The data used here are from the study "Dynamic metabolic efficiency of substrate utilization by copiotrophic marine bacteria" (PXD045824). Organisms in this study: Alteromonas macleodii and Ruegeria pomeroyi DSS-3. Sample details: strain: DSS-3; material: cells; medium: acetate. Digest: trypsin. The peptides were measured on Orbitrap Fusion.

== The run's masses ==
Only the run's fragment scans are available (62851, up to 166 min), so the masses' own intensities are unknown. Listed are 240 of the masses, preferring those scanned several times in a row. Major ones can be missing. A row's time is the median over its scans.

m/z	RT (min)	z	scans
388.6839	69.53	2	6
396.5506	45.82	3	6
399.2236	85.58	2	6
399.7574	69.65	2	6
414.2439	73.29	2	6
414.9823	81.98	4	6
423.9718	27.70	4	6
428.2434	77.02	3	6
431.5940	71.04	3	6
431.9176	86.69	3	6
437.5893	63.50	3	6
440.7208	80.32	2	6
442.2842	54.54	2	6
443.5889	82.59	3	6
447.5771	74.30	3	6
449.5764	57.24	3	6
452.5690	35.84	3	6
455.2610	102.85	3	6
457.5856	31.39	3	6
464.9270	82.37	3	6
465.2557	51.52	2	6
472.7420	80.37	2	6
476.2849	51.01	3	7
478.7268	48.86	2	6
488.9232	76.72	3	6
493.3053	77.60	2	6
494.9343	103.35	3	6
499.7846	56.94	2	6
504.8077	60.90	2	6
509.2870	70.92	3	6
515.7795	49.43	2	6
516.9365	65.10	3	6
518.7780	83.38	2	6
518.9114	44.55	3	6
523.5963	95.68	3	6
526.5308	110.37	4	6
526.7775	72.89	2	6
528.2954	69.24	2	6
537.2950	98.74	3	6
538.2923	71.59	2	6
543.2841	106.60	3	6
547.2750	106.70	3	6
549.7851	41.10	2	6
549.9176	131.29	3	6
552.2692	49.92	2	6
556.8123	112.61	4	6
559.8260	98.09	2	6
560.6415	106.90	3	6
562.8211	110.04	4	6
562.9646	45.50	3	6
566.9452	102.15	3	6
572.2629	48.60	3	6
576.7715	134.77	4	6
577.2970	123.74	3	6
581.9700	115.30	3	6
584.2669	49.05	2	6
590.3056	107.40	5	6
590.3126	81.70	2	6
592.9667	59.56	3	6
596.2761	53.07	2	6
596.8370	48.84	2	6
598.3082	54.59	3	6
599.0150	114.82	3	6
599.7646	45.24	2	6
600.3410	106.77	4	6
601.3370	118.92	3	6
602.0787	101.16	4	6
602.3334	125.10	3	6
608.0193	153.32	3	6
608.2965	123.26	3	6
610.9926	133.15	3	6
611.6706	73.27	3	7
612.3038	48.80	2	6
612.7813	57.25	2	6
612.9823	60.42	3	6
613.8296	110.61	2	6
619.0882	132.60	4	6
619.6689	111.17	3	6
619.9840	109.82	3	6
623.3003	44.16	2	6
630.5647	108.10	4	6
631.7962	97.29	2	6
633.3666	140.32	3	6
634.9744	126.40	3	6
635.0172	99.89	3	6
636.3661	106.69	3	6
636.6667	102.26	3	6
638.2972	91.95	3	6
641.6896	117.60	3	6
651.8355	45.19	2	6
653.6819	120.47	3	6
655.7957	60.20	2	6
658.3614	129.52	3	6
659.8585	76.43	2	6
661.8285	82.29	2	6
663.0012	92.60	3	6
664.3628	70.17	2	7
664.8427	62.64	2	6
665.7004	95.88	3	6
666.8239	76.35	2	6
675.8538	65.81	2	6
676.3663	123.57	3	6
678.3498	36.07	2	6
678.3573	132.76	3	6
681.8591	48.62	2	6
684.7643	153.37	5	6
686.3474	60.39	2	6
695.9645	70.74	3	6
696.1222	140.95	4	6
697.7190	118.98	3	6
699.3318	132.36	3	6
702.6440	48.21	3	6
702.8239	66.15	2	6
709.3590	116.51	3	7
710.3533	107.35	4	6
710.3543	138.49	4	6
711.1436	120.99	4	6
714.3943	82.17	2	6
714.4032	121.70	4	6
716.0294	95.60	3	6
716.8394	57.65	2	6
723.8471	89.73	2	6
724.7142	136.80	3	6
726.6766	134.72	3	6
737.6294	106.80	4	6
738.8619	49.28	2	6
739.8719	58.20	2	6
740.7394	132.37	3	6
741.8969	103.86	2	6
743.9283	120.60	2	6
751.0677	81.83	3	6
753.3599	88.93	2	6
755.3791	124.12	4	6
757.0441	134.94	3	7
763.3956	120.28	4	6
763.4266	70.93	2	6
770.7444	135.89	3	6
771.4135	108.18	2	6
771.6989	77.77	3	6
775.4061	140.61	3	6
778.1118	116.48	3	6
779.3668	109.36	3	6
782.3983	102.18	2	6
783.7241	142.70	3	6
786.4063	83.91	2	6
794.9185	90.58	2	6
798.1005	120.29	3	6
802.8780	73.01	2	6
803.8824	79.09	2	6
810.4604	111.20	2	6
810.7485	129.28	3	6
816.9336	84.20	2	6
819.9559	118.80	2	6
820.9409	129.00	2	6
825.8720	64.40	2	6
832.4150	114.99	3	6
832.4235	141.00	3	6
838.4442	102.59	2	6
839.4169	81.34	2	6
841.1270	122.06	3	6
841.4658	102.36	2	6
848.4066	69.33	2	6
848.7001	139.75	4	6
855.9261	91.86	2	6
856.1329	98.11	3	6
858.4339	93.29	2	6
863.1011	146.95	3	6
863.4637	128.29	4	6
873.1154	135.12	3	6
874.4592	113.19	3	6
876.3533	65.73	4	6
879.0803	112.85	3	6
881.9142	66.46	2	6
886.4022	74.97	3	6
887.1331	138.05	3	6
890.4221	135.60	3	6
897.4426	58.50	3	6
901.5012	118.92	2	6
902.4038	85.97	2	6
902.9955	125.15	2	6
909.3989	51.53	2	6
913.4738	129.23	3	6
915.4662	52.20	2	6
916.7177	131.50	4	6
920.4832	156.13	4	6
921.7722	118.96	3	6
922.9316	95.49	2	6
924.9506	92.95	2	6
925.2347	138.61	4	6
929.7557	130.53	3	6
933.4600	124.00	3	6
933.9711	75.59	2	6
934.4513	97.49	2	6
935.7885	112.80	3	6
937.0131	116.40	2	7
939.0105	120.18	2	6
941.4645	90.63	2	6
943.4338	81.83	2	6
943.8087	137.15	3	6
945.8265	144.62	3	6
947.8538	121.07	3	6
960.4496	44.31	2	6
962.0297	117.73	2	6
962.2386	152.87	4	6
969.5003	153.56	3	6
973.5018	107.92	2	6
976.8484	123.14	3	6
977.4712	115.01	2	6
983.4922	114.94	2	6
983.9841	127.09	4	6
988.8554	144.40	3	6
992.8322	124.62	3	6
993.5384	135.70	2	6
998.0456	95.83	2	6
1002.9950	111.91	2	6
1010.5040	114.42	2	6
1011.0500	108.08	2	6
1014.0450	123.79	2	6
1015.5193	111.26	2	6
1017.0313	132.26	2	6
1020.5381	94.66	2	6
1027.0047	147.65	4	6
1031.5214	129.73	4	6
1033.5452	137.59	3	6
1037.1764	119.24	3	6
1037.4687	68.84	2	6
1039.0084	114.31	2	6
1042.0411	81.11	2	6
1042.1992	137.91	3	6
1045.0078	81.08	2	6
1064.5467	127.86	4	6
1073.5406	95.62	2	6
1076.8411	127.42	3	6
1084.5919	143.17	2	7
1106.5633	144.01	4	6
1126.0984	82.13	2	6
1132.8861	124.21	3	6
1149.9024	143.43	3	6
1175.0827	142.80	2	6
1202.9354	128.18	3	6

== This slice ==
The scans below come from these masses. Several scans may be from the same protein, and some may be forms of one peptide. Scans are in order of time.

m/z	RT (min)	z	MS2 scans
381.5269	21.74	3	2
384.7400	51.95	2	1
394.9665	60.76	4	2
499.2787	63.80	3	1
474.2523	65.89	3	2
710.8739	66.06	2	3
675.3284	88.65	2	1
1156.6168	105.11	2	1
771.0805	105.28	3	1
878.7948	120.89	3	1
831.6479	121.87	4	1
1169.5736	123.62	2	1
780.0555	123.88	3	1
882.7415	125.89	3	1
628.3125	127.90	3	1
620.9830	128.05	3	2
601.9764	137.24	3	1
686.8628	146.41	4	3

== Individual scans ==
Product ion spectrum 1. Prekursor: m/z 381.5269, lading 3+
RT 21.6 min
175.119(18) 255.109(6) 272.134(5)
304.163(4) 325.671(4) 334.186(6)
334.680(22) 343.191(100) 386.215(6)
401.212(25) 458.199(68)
Match: DRADQRPER [99%]
From: 30S ribosomal protein S1 (rpsA, Q5LVA0)
Labelled peaks:
175.12 → y1
255.11 → b2-17
272.13 → b2
304.16 → y2
334.19 → y5-18^2+
334.68 → y5-17^2+
343.19 → y5^2+
401.21 → y3
458.20 → b4

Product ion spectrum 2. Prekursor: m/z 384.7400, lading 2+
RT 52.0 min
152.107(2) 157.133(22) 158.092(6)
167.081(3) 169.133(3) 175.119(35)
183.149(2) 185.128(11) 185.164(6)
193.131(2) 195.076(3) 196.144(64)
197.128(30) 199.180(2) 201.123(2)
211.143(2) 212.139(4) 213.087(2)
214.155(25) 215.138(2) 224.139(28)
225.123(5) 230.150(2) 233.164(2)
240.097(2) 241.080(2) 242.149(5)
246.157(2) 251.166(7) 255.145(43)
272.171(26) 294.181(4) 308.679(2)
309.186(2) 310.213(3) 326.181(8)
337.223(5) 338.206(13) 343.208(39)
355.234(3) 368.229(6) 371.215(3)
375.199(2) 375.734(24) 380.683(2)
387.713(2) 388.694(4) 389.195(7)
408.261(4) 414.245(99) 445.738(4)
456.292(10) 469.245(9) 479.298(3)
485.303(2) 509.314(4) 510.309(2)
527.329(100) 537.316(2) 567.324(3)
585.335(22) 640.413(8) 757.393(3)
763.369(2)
Match: QLLAAPR [99%]
From: Glyceraldehyde-3-phosphate dehydrogenase, type I (gap-2, Q5LV27)
Labelled peaks:
157.13 → LA-28 internal
158.09 → y1-17
175.12 → y1
185.13 → LA internal
214.16 → a2
224.14 → b2-18
225.12 → b2-17
242.15 → b2
255.15 → y2-17
272.17 → y2
326.18 → y3-17
337.22 → b3-18
338.21 → b3-17
343.21 → y3
355.23 → b3
375.73 → prec-18^2+
408.26 → b4-18
414.25 → y4
479.30 → b5-18
527.33 → y5
640.41 → y6

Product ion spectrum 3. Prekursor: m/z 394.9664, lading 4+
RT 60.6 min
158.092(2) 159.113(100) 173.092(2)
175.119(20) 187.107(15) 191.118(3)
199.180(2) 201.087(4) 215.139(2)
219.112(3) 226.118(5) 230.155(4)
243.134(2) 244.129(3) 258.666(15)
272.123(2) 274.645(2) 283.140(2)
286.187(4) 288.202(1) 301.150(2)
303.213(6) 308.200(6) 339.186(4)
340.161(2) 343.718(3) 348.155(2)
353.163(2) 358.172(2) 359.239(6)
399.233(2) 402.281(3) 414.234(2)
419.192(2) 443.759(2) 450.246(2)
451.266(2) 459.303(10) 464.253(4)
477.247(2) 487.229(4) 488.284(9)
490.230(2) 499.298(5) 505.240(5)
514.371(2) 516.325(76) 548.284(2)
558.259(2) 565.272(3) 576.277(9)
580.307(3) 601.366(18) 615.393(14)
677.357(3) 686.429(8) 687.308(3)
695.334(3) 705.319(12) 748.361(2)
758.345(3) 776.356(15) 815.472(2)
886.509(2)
Match: SVGGDKFAEAVGGVKR [99%]
From: 30S ribosomal protein S1 (rpsA, Q5LVA0)
Labelled peaks:
158.09 → y1-17
159.11 → a2
173.09 → AE-28 internal
175.12 → y1
187.11 → b2
191.12 → FA-28 internal
201.09 → AE internal
219.11 → FA internal
226.12 → b3-18
230.16 → y4^2+
244.13 → b3
258.67 → y5^2+
272.12 → AEA internal
283.14 → b4-18
286.19 → y2-17
301.15 → b4
303.21 → y2
308.20 → y6^2+
343.72 → y7^2+
348.16 → FAE internal
358.17 → GGDK internal
399.23 → y8-18^2+
402.28 → y3
419.19 → FAEA internal
443.76 → y9^2+
459.30 → y4
464.25 → y14^3+
499.30 → y5-17
516.33 → y5
615.39 → y6
686.43 → y7
815.47 → y8
886.51 → y9

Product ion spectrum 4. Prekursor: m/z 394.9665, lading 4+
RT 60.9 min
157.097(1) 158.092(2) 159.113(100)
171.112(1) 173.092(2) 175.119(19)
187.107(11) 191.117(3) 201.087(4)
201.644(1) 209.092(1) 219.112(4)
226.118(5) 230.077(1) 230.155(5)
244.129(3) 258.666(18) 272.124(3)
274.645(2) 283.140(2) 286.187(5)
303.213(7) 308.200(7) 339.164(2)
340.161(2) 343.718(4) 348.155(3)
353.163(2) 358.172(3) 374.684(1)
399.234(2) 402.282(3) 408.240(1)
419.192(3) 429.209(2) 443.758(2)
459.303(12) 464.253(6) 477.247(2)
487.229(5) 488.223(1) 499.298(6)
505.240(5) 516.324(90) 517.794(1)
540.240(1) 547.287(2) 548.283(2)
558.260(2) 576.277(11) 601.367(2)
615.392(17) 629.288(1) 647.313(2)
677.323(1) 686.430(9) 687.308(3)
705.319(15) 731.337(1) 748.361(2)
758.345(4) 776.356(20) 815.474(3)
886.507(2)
The same precursor as scan 3 and at about the same time. Shared peaks include scan 3's y6, y6^2+, y7, y7^2+, y8, y9, y9^2+ and y14^3+.
Match: SVGGDKFAEAVGGVKR [99%]
From: 30S ribosomal protein S1 (rpsA, Q5LVA0)
Labelled peaks:
157.10 → VG internal
158.09 → y1-17
159.11 → a2
171.11 → AV internal
173.09 → AE-28 internal
175.12 → y1
187.11 → b2
191.12 → FA-28 internal
201.09 → AE internal
201.64 → y3^2+
219.11 → FA internal
226.12 → b3-18
230.08 → GGD internal
230.16 → y4^2+
244.13 → b3
258.67 → y5^2+
272.12 → AEA internal
283.14 → b4-18
286.19 → y2-17
303.21 → y2
308.20 → y6^2+
343.72 → y7^2+
348.16 → FAE internal
358.17 → GGDK internal
399.23 → y8-18^2+
402.28 → y3
408.24 → y8^2+
419.19 → FAEA internal
443.76 → y9^2+
459.30 → y4
464.25 → y14^3+
499.30 → y5-17
516.32 → y5
615.39 → y6
686.43 → y7
815.47 → y8
886.51 → y9

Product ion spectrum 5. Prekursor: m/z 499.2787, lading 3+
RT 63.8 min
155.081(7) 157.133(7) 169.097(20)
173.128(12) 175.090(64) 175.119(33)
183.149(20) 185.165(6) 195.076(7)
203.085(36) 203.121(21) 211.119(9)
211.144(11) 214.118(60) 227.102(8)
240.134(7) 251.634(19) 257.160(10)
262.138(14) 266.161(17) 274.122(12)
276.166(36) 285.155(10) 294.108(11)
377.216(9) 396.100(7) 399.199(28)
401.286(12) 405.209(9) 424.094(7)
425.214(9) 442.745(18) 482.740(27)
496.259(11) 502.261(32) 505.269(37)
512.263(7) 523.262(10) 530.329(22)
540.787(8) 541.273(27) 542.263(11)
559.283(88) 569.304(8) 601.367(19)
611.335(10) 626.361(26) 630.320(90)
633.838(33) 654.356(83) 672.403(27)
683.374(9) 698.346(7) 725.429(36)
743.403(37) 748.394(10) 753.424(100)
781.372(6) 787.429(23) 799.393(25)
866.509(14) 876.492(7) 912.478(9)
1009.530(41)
Match: ARPESLVIAGPETR [99%]
From: Glyceraldehyde-3-phosphate dehydrogenase, type I (gap-2, Q5LV27)
Labelled peaks:
155.08 → GP internal
175.12 → y1
211.12 → b2-17
227.10 → PE internal
251.63 → y4^2+
262.14 → b5-18^2+
276.17 → y2
377.22 → b7^2+
405.21 → y3
502.26 → y4
523.26 → b5-18
541.27 → b5
559.28 → y5
626.36 → a6
630.32 → y6
654.36 → b6
725.43 → a7
743.40 → y7
753.42 → b7
866.51 → b8
Probably mixed in: NPDAAELIR, 2+, precursor 499.77. Ions: y3 401.29, y4 530.33, y5 601.37, y6 672.40, y7 787.43

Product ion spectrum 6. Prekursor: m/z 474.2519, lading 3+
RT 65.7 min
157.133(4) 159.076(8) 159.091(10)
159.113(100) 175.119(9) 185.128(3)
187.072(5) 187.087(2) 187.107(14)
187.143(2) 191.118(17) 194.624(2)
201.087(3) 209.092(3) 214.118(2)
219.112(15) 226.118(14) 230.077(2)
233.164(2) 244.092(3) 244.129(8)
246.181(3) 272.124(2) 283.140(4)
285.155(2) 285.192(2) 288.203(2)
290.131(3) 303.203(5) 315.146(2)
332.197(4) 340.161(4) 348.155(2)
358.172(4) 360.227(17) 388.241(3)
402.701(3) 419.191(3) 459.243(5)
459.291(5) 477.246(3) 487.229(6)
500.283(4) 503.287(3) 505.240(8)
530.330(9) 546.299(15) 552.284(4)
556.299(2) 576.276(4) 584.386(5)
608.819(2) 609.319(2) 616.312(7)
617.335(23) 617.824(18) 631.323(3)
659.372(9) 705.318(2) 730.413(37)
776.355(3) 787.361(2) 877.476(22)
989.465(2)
Compared with scan 3, the neutral mass is about 156.10 Da lighter. The peaks in common include that scan's b2 and b3. Moved by the same mass: scan 3's y3 to 246.18 (y2 here), y4 to 303.20 (y3 here), y5 to 360.23 (y4 here), y6 to 459.29 (y5 here), y7 to 530.33 (y6 here).
Match: SVGGDKFAEAVGGVK [99%]
From: 30S ribosomal protein S1 (rpsA, Q5LVA0)
Labelled peaks:
159.11 → a2
187.11 → b2
191.12 → FA-28 internal
201.09 → AE internal
214.12 → VGG internal
219.11 → FA internal
226.12 → b3-18
230.08 → GGD internal
244.13 → b3
246.18 → y2
272.12 → AEA internal
283.14 → b4-18
285.16 → AVGG internal
285.19 → y3-18
303.20 → y3
348.16 → FAE internal
358.17 → GGDK internal
360.23 → y4
419.19 → FAEA internal
459.29 → y5
503.29 → y10^2+
530.33 → y6
608.82 → y13-18^2+
609.32 → y13-18^2+ isotope
617.82 → y13^2+
659.37 → y7
730.41 → y8
877.48 → y9

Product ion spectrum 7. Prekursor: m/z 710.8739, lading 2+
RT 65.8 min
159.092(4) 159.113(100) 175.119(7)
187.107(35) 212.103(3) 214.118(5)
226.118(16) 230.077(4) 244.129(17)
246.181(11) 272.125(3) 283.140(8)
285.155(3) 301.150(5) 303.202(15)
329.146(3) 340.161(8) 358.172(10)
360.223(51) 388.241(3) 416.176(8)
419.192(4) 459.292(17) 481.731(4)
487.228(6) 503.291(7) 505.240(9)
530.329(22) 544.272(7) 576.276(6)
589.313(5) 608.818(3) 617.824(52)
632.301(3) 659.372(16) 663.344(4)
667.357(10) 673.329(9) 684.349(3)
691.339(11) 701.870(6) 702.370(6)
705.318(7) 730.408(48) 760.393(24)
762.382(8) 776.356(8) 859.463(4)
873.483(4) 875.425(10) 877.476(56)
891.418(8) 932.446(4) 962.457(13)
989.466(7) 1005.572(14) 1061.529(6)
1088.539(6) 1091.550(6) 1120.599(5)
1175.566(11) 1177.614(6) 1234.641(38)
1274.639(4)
The same neutral mass as scan 6, at another charge and at about the same time. Recurring here: scan 6's y4, y5, y6, y7, y8, y9, y10^2+ and y13^2+.
Match: SVGGDKFAEAVGGVK [99%]
From: 30S ribosomal protein S1 (rpsA, Q5LVA0)
Labelled peaks:
159.11 → a2
187.11 → b2
214.12 → VGG internal
226.12 → b3-18
230.08 → GGD internal
244.13 → b3
246.18 → y2
272.13 → AEA internal
283.14 → b4-18
285.16 → AVGG internal
301.15 → b4
303.20 → y3
329.15 → VGGD internal
358.17 → GGDK internal
360.22 → y4
416.18 → b5
419.19 → FAEA internal
459.29 → y5
481.73 → b10^2+
503.29 → y10^2+
530.33 → y6
544.27 → b6
589.31 → y12^2+
608.82 → y13-18^2+
617.82 → y13^2+
659.37 → y7
663.34 → a7
667.36 → y14^2+
673.33 → b7-18
691.34 → b7
701.87 → prec-18^2+
702.37 → prec-18^2+ isotope
730.41 → y8
762.38 → b8
859.46 → y9-18
877.48 → y9
891.42 → b9
962.46 → b10
1005.57 → y10
1061.53 → b11
1120.60 → y11
1175.57 → b13
1177.61 → y12
1234.64 → y13
1274.64 → b14

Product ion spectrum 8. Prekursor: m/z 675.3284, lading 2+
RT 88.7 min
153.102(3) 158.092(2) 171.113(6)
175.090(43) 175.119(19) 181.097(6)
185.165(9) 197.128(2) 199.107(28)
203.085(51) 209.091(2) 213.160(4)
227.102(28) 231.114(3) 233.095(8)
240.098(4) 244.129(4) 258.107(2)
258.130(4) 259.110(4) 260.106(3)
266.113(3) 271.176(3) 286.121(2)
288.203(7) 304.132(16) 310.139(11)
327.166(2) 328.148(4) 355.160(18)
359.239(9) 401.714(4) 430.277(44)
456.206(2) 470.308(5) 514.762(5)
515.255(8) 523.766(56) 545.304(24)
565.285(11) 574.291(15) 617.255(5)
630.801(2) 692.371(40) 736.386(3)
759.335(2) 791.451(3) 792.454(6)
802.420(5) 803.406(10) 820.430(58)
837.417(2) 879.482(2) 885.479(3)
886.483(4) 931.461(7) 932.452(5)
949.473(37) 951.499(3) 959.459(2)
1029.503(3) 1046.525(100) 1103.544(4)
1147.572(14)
Match: AMTPEQFDAALR [99%]
From: Glyceraldehyde-3-phosphate dehydrogenase, type I (gap-2, Q5LV27)
Labelled peaks:
158.09 → y1-17
171.11 → TP-28 internal
175.09 → a2
175.12 → y1
181.10 → TP-18 internal
199.11 → TP internal
203.09 → b2
209.09 → PE-18 internal
227.10 → PE internal
233.10 → MT internal
240.10 → EQ-18 internal
258.11 → EQ internal
271.18 → y2-17
286.12 → b3-18
288.20 → y2
304.13 → b3
310.14 → TPE-18 internal
328.15 → TPE internal
355.16 → PEQ internal
359.24 → y3
401.71 → y7-18^2+
430.28 → y4
456.21 → TPEQ internal
514.76 → y9-18^2+
515.26 → y9-17^2+
523.77 → y9^2+
545.30 → y5
565.29 → y10-18^2+
574.29 → y10^2+
617.26 → PEQFD internal
630.80 → y11-18^2+
692.37 → y6
802.42 → y7-18
803.41 → y7-17
820.43 → y7
931.46 → y8-18
932.45 → y8-17
949.47 → y8
1029.50 → y9-17
1046.53 → y9
1147.57 → y10

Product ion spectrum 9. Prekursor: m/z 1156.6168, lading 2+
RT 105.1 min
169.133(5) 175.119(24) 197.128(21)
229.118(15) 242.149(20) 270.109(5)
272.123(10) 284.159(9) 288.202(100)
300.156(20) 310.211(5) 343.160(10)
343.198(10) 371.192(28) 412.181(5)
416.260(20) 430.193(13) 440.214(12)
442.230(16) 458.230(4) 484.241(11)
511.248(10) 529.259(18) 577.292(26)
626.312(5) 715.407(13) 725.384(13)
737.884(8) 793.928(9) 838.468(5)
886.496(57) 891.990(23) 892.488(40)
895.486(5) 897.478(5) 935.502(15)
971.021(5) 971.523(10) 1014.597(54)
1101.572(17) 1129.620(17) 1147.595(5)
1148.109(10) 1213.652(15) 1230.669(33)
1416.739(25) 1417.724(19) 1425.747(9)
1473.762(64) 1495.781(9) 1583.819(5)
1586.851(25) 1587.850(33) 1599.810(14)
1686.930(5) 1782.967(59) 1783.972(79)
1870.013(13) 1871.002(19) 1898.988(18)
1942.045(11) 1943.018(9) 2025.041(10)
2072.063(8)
Match: AAVEASPVLGWTDKPLVSSDLR at M+1 [99%]
From: Glyceraldehyde-3-phosphate dehydrogenase, type I (gap-2, Q5LV27)
Labelled peaks:
169.13 → PV-28 internal
175.12 → y1
197.13 → PV internal
229.12 → VE internal
242.15 → b3
284.16 → SPV internal
288.20 → y2
300.16 → AVE internal
310.21 → PVL internal
343.20 → a4
371.19 → b4
442.23 → b5
511.25 → b6-18
529.26 → b6
577.29 → y5
626.31 → b7
725.38 → b8
793.93 → y14^2+
838.47 → b9
886.50 → y8
891.99 → y16^2+
892.49 → y16^2+ isotope
895.49 → b10
935.50 → y17^2+
971.02 → y18^2+
971.52 → y18^2+ isotope
1014.60 → y9
1129.62 → y10
1147.60 → prec-17^2+
1213.65 → y11-17
1230.67 → y11
1416.74 → y12
1425.75 → b14
1473.76 → y13
1586.85 → y14
1587.85 → y14 isotope
1782.97 → y16
1783.97 → y16 isotope
1870.01 → y17
1871.00 → y17 isotope

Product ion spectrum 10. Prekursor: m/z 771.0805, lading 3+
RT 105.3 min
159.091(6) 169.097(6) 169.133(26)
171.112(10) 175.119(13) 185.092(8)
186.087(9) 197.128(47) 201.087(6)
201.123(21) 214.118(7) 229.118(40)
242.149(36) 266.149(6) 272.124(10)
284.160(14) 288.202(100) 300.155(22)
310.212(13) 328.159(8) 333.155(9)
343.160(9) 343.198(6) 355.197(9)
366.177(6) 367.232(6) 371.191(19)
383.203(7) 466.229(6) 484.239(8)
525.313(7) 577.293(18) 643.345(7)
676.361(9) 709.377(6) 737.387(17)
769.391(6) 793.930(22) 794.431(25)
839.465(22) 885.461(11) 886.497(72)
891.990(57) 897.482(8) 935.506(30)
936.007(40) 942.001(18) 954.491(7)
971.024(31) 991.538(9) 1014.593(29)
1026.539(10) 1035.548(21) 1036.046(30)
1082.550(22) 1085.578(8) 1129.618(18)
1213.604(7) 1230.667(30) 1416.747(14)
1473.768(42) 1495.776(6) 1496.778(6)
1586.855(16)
Match: AAVEASPVLGWTDKPLVSSDLR [99%]
From: Glyceraldehyde-3-phosphate dehydrogenase, type I (gap-2, Q5LV27)
Labelled peaks:
159.09 → immonium W
169.13 → PV-28 internal
171.11 → AV internal
175.12 → y1
185.09 → SP internal
197.13 → PV internal
201.09 → EA internal
201.12 → VE-28 internal
229.12 → VE internal
242.15 → b3
266.15 → SPV-18 internal
284.16 → SPV internal
288.20 → y2
300.16 → AVE internal
310.21 → PVL internal
343.20 → a4
355.20 → ASPV internal
367.23 → PVLG internal
371.19 → b4
577.29 → y5
676.36 → y6
737.39 → y13^2+
793.93 → y14^2+
794.43 → y14^2+ isotope
886.50 → y8
891.99 → y16^2+
935.51 → y17^2+
936.01 → y17^2+ isotope
971.02 → y18^2+
1014.59 → y9
1026.54 → y19-18^2+
1035.55 → y19^2+
1036.05 → y19^2+ isotope
1129.62 → y10
1230.67 → y11
1416.75 → y12
1473.77 → y13
1586.86 → y14

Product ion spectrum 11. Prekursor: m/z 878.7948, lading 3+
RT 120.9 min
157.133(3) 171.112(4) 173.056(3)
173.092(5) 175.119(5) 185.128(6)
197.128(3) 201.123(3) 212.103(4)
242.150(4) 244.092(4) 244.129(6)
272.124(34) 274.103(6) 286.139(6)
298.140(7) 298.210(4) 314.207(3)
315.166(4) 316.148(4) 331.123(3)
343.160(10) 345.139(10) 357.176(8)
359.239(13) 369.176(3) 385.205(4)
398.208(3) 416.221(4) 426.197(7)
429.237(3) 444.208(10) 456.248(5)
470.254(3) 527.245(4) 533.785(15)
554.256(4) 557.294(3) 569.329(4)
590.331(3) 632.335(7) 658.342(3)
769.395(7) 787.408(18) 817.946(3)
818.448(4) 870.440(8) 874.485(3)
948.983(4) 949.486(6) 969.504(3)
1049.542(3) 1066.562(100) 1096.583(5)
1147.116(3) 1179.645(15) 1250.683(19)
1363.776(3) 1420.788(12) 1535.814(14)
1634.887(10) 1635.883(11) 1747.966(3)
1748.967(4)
Match: GDVATGADSLIVDGLAIPVTHSADLAR [99%]
From: Glyceraldehyde-3-phosphate dehydrogenase, type I (gap-2, Q5LV27)
Labelled peaks:
157.13 → LA-28 internal
171.11 → VA internal
173.06 → b2
173.09 → AT internal
175.12 → y1
185.13 → LA internal
197.13 → PV internal
201.12 → SL internal
242.15 → GLA internal
244.09 → GAD internal
244.13 → a3
272.12 → b3
274.10 → ADS internal
286.14 → DVA internal
298.14 → DSL-18 internal
298.21 → LAI internal
314.21 → SLI internal
315.17 → a4
316.15 → DSL internal
331.12 → GADS internal
343.16 → b4
345.14 → TGAD internal
357.18 → DGLA internal
359.24 → y3
385.21 → y7^2+
426.20 → b5-18
429.24 → DSLI internal
444.21 → b5
533.79 → y10^2+
554.26 → b7-18
590.33 → y11^2+
632.34 → y6
769.40 → y7
817.95 → y16^2+
818.45 → y16^2+ isotope
870.44 → y8
874.49 → y17^2+
969.50 → y9
1049.54 → y10-17
1066.56 → y10
1179.65 → y11
1250.68 → y12
1363.78 → y13
1420.79 → y14
1535.81 → y15
1634.89 → y16
1635.88 → y16 isotope
1747.97 → y17
1748.97 → y17 isotope

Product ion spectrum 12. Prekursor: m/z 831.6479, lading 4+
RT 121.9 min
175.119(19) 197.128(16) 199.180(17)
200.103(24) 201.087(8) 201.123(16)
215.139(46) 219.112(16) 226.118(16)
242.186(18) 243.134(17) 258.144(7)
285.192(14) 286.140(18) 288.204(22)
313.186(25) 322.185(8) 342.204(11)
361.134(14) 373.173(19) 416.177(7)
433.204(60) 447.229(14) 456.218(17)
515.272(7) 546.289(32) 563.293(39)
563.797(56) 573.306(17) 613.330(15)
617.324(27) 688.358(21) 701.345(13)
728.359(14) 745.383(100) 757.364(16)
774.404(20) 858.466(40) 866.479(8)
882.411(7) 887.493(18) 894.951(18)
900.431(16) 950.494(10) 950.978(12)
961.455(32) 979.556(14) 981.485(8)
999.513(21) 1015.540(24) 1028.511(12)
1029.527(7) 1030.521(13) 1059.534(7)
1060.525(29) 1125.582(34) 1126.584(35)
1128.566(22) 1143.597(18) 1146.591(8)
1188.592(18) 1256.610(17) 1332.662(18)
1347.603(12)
Match: EIAEEKEAVEQYGSSDSGASLGDILGAALKGDN [90%]
From: 30S ribosomal protein S1 (rpsA, Q5LVA0)
Labelled peaks:
200.10 → GAA internal
201.09 → AE internal
201.12 → SL internal
215.14 → a2
242.19 → LK internal
243.13 → b2
258.14 → EK internal
286.14 → LGD internal
313.19 → LGAA internal
342.20 → DIL internal
373.17 → SLGD internal
416.18 → y4-17
433.20 → y4
546.29 → y5
563.29 → y12-18^2+
563.80 → y12-17^2+
617.32 → y6
688.36 → y7
728.36 → y8-17
745.38 → y8
858.47 → y9
882.41 → b8-18
900.43 → b8
981.49 → b9-18
1125.58 → y12-18
1126.58 → y12-17
1143.60 → y12
1256.61 → b11
Probably mixed in: FAIADMGAIVLDGSGAR, 2+, precursor 832.43. Ions: y1 175.12, b2 219.11, y5 447.23, y8 774.40, y9 887.49, y12 1146.59, y14 1332.66

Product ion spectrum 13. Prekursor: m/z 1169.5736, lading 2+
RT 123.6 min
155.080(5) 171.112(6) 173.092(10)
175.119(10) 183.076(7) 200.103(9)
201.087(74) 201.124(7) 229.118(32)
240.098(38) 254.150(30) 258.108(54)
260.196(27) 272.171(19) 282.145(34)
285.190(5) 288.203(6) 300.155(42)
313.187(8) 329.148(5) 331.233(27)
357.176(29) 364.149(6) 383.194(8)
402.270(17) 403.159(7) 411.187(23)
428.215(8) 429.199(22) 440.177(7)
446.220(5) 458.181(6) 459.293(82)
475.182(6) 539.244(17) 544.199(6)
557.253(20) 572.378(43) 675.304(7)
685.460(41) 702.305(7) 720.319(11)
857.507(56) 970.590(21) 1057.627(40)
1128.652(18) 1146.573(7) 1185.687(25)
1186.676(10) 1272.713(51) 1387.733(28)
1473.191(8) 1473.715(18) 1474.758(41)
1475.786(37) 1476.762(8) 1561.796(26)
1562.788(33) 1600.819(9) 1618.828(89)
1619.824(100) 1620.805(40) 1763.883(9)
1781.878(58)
Match: EAVEQYGSSDSGASLGDILGAALK [99%]
From: 30S ribosomal protein S1 (rpsA, Q5LVA0)
Labelled peaks:
171.11 → AV internal
173.09 → a2
183.08 → b2-18
200.10 → GAA internal
201.09 → b2
201.12 → SL internal
229.12 → VE internal
240.10 → EQ-18 internal
258.11 → EQ internal
260.20 → y2
282.15 → b3-18
300.16 → b3
313.19 → LGAA internal
331.23 → y3
357.18 → VEQ internal
402.27 → y4
411.19 → b4-18
428.22 → AVEQ internal
429.20 → b4
459.29 → y5
539.24 → b5-18
557.25 → b5
572.38 → y6
685.46 → y7
702.31 → b6-18
720.32 → b6
857.51 → y9
970.59 → y10
1057.63 → y11
1128.65 → y12
1185.69 → y13
1272.71 → y14
1387.73 → y15
1474.76 → y16
1561.80 → y17
1562.79 → y17 isotope
1600.82 → y18-18
1618.83 → y18
1619.82 → y18 isotope
1763.88 → y19-18
1781.88 → y19

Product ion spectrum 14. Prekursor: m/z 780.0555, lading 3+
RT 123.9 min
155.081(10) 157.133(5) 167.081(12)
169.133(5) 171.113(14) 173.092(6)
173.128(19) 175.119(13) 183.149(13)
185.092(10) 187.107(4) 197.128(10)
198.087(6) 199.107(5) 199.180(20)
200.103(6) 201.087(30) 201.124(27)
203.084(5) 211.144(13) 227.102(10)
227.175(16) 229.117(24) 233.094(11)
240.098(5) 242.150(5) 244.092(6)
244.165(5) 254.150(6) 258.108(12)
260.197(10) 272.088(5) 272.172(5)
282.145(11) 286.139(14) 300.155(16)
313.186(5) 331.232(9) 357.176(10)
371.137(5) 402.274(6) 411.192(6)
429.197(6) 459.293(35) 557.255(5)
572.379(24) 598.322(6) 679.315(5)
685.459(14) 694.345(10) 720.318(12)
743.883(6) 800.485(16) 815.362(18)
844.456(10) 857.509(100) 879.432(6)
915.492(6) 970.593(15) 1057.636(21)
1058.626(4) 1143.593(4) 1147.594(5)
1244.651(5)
Same neutral mass as scan 13, in a different charge state and at about the same time. The peaks in common include scan 13's y3, y4, y5, y6, y7, y9, y10 and y11.
Match: EAVEQYGSSDSGASLGDILGAALK [90%]
From: 30S ribosomal protein S1 (rpsA, Q5LVA0)
Labelled peaks:
171.11 → AV internal
173.09 → a2
173.13 → SL-28 internal
199.18 → IL-28 internal
200.10 → GAA internal
201.09 → b2
201.12 → SL internal
227.18 → IL internal
229.12 → VE internal
240.10 → EQ-18 internal
242.15 → LGA internal
258.11 → EQ internal
260.20 → y2
282.15 → b3-18
286.14 → LGD internal
300.16 → b3
313.19 → LGAA internal
331.23 → y3
357.18 → VEQ internal
402.27 → y4
411.19 → b4-18
429.20 → b4
459.29 → y5
557.26 → b5
572.38 → y6
685.46 → y7
720.32 → b6
800.49 → y8
857.51 → y9
970.59 → y10
1057.64 → y11

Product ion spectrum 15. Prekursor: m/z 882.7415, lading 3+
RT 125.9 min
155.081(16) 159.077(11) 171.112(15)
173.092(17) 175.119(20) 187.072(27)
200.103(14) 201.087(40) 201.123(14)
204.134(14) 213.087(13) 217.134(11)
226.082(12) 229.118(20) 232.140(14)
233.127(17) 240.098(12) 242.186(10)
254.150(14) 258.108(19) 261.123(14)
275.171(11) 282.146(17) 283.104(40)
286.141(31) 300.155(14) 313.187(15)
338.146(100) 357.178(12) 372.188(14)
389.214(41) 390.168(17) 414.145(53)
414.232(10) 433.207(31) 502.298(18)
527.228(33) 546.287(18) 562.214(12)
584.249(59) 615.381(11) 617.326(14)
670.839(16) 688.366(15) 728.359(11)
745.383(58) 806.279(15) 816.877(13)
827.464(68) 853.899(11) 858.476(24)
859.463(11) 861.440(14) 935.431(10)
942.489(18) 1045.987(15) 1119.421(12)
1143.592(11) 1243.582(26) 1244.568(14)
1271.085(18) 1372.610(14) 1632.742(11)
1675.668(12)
Match: EAVEQYGSSDSGASLGDILGAALKGDN and a sodium ion in place of a proton (+21.982 Da), position not fixed by the fragments [40%]
From: 30S ribosomal protein S1 (rpsA, Q5LVA0), if the peptide is right
Labelled peaks:
173.09 → a2
200.10 → GAA internal
201.09 → b2
282.15 → b3-18
286.14 → LGD internal
300.16 → b3
313.19 → LGAA internal
357.18 → VEQ internal
414.23 → LKGD internal
433.21 → y4
546.29 → y5
617.33 → y6
688.37 → y7
728.36 → y8-17
745.38 → y8
858.48 → y9
1143.59 → y12
1675.67 → b17

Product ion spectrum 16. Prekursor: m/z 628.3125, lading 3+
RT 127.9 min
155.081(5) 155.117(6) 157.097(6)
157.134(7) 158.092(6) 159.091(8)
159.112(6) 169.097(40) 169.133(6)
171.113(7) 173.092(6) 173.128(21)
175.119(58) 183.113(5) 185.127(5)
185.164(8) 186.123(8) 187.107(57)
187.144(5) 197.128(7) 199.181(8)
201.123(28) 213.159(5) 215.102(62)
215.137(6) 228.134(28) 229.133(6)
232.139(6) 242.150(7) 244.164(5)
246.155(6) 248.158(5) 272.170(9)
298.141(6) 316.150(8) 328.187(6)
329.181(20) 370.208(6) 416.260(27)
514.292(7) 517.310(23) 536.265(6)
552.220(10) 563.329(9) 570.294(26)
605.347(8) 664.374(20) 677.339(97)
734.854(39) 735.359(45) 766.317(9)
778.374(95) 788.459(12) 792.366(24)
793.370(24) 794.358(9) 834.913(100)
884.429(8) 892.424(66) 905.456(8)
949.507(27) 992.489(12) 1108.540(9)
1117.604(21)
Match: VDLSDVDVLLDC[Carbamidomethyl]TGIAR and a sodium ion in place of a proton (+21.982 Da), position not fixed by the fragments [90%]
From: Glyceraldehyde-3-phosphate dehydrogenase, type I (gap-2, Q5LV27)
Labelled peaks:
157.13 → IA-28 internal
158.09 → y1-17
171.11 → GI internal
173.13 → LS-28 internal
175.12 → y1
183.11 → LS-18 internal
185.13 → IA internal
185.16 → VL-28 internal
187.11 → a2
201.12 → LS internal
213.16 → VL internal
215.10 → b2
229.13 → y2-17
242.15 → GIA internal
246.16 → y2
298.14 → DLS-18 internal
316.15 → DLS internal
328.19 → b3
416.26 → y4
517.31 → y5
677.34 → y6
734.85 → y13^2+
735.36 → y13^2+ isotope
766.32 → b7
778.37 → y14^2+
792.37 → y7
793.37 → y7 isotope
834.91 → y15^2+
892.42 → y16^2+
905.46 → y8
1117.60 → y10

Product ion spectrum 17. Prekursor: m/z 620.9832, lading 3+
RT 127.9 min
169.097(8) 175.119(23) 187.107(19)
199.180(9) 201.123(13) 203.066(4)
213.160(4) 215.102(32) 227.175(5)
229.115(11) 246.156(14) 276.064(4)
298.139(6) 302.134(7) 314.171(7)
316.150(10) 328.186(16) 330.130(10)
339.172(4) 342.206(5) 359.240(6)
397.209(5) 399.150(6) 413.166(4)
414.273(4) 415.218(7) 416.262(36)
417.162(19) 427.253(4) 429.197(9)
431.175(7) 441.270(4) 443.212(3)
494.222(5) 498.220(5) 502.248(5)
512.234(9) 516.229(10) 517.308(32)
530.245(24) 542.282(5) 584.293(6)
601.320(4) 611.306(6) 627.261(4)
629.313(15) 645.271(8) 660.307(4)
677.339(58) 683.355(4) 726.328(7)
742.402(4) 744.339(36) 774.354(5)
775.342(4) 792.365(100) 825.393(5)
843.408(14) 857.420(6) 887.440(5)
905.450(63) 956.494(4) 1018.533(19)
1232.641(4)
Relative to scan 16, the neutral mass is about 21.99 Da lighter. Shared peaks include scan 16's b3, y1, y2, y4, y5, y6, y7 and y8. Moved by the same mass: scan 16's b7 to 744.34.
Match: VDLSDVDVLLDC[Carbamidomethyl]TGIAR [99%]
From: Glyceraldehyde-3-phosphate dehydrogenase, type I (gap-2, Q5LV27)
Labelled peaks:
175.12 → y1
187.11 → a2
199.18 → LL-28 internal
201.12 → LS internal
203.07 → SD internal
213.16 → VL internal
215.10 → b2
227.18 → LL internal
246.16 → y2
276.06 → DC[Carbamidomethyl] internal
298.14 → DLS-18 internal
302.13 → SDV internal
314.17 → VDV internal
316.15 → DLS internal
328.19 → b3
330.13 → DVD internal
339.17 → y6^2+
359.24 → y3
397.21 → b4-18
415.22 → b4
416.26 → y4
417.16 → SDVD internal
427.25 → VDVL internal
429.20 → DVDV internal
431.18 → DLSD internal
441.27 → DVLL internal
502.25 → a5
512.23 → b5-18
517.31 → y5
530.25 → b5
601.32 → a6
611.31 → b6-18
629.31 → b6
660.31 → y6-17
677.34 → y6
726.33 → b7-18
744.34 → b7
774.35 → y7-18
775.34 → y7-17
792.37 → y7
825.39 → b8-18
843.41 → b8
887.44 → y8-18
905.45 → y8
956.49 → b9
1018.53 → y9

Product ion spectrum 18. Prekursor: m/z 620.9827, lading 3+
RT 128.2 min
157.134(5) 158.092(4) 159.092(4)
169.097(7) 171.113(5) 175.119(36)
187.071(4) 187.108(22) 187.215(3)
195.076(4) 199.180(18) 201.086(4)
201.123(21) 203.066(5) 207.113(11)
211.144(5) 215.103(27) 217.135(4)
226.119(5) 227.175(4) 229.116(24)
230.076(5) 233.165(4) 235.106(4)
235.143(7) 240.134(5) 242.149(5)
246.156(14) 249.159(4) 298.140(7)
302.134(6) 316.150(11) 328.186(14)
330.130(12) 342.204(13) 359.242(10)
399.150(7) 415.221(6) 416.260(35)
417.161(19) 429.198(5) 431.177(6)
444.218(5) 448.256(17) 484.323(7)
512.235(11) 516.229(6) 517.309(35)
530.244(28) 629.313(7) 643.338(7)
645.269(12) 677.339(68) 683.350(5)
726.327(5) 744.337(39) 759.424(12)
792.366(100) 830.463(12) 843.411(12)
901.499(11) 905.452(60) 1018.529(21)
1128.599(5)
The same precursor as scan 17 and at about the same time. Recurring here: that scan's y2, y3, y4, y5, y6, y7, y8 and y9.
Match: VDLSDVDVLLDC[Carbamidomethyl]TGIAR [99%]
From: Glyceraldehyde-3-phosphate dehydrogenase, type I (gap-2, Q5LV27)
Labelled peaks:
158.09 → y1-17
171.11 → GI internal
175.12 → y1
187.11 → a2
199.18 → LL-28 internal
201.12 → LS internal
203.07 → SD internal
215.10 → b2
227.18 → LL internal
229.12 → DL internal
242.15 → GIA internal
246.16 → y2
298.14 → DLS-18 internal
302.13 → SDV internal
316.15 → DLS internal
328.19 → b3
330.13 → DVD internal
342.20 → LLD internal
359.24 → y3
415.22 → b4
416.26 → y4
417.16 → SDVD internal
429.20 → DVDV internal
431.18 → DLSD internal
444.22 → y8-18^2+
512.24 → b5-18
517.31 → y5
530.24 → b5
629.31 → b6
677.34 → y6
726.33 → b7-18
744.34 → b7
792.37 → y7
843.41 → b8
905.45 → y8
1018.53 → y9

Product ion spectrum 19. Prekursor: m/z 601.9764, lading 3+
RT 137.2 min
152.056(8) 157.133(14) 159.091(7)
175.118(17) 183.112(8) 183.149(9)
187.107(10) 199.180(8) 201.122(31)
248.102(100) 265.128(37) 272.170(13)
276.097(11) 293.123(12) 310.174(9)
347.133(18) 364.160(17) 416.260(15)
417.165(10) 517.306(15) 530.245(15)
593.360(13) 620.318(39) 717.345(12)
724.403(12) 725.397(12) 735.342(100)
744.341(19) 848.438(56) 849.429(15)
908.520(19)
Relative to scan 18, the neutral mass is about 57.02 Da lighter. Recurring here: scan 18's b5, b7, y1, y4 and y5. Moved by the same mass: scan 18's y6 to 620.32, y7 to 735.34.
Match: VDLSDVDVLLDCTGIAR [99%]
From: Glyceraldehyde-3-phosphate dehydrogenase, type I (gap-2, Q5LV27)
Labelled peaks:
175.12 → y1
183.11 → LS-18 internal
187.11 → a2
201.12 → LS internal
310.17 → b3-18
416.26 → y4
517.31 → y5
530.25 → b5
620.32 → y6
735.34 → y7
744.34 → b7

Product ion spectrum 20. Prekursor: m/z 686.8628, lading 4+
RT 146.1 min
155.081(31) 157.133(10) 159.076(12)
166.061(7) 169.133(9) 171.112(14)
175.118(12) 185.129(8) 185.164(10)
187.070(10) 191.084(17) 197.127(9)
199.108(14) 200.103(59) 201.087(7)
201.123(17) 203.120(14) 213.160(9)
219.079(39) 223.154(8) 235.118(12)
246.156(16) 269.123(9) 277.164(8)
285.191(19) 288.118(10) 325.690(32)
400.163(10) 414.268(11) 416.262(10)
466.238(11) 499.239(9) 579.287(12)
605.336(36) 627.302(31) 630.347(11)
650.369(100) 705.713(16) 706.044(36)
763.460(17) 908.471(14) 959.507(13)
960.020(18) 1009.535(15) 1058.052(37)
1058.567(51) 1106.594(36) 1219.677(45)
Match: AGALSMVPTTSSATHLIDEVLPHLAGR [90%]
From: Glyceraldehyde-3-phosphate dehydrogenase, type I (gap-2, Q5LV27)
Labelled peaks:
157.13 → AL-28 internal
159.08 → SA internal
169.13 → VP-28 internal
171.11 → PT-28 internal
175.12 → y1
185.13 → AL internal
185.16 → VL-28 internal
191.08 → SM-28 internal
197.13 → VP internal
199.11 → PT internal
200.10 → b3
201.12 → LS internal
213.16 → VL internal
219.08 → SM internal
235.12 → PH internal
277.16 → y5^2+
325.69 → y6^2+
416.26 → y4
650.37 → y6
705.71 → y20^3+
706.04 → y20^3+ isotope
763.46 → y7
1009.54 → y19^2+
1058.05 → y20^2+
1106.59 → y10
1219.68 → y11

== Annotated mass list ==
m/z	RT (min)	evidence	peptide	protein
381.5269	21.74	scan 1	DRADQRPER	rpsA
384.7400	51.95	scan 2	QLLAAPR	gap-2
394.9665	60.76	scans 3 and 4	SVGGDKFAEAVGGVKR	rpsA
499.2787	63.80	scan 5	ARPESLVIAGPETR	gap-2
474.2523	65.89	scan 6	SVGGDKFAEAVGGVK	rpsA
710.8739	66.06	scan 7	SVGGDKFAEAVGGVK	rpsA
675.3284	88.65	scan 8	AMTPEQFDAALR	gap-2
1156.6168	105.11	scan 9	AAVEASPVLGWTDKPLVSSDLR at M+1	gap-2
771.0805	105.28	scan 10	AAVEASPVLGWTDKPLVSSDLR	gap-2
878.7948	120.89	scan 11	GDVATGADSLIVDGLAIPVTHSADLAR	gap-2
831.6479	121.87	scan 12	EIAEEKEAVEQYGSSDSGASLGDILGAALKGDN	rpsA
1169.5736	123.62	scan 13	EAVEQYGSSDSGASLGDILGAALK	rpsA
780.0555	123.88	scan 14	EAVEQYGSSDSGASLGDILGAALK	rpsA
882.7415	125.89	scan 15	EAVEQYGSSDSGASLGDILGAALKGDN with a sodium ion in place of a proton (+21.982 Da); the site is not settled (only a guess)	rpsA, if the peptide is right
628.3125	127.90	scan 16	VDLSDVDVLLDC[Carbamidomethyl]TGIAR and a sodium ion in place of a proton (+21.982 Da), position not fixed by the fragments	gap-2
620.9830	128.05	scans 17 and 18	VDLSDVDVLLDC[Carbamidomethyl]TGIAR	gap-2
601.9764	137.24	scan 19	VDLSDVDVLLDCTGIAR	gap-2
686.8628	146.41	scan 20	AGALSMVPTTSSATHLIDEVLPHLAGR	gap-2

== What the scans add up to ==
- Scans 1, 3, 4, 6, 7, 12, 13 and 14: 5 peptides of 30S ribosomal protein S1 (rpsA, Q5LVA0). These scans cover residues 439-454, 489-497 and 526-558 of its 558 residues. Scan 15 may belong here too.
- Scans 2, 5, 8, 9, 10, 11, 16, 17, 18, 19 and 20: 7 peptides of Glyceraldehyde-3-phosphate dehydrogenase, type I (gap-2, Q5LV27). These scans cover residues 18-24, 57-100, 197-223 and 248-295 of its 327 residues.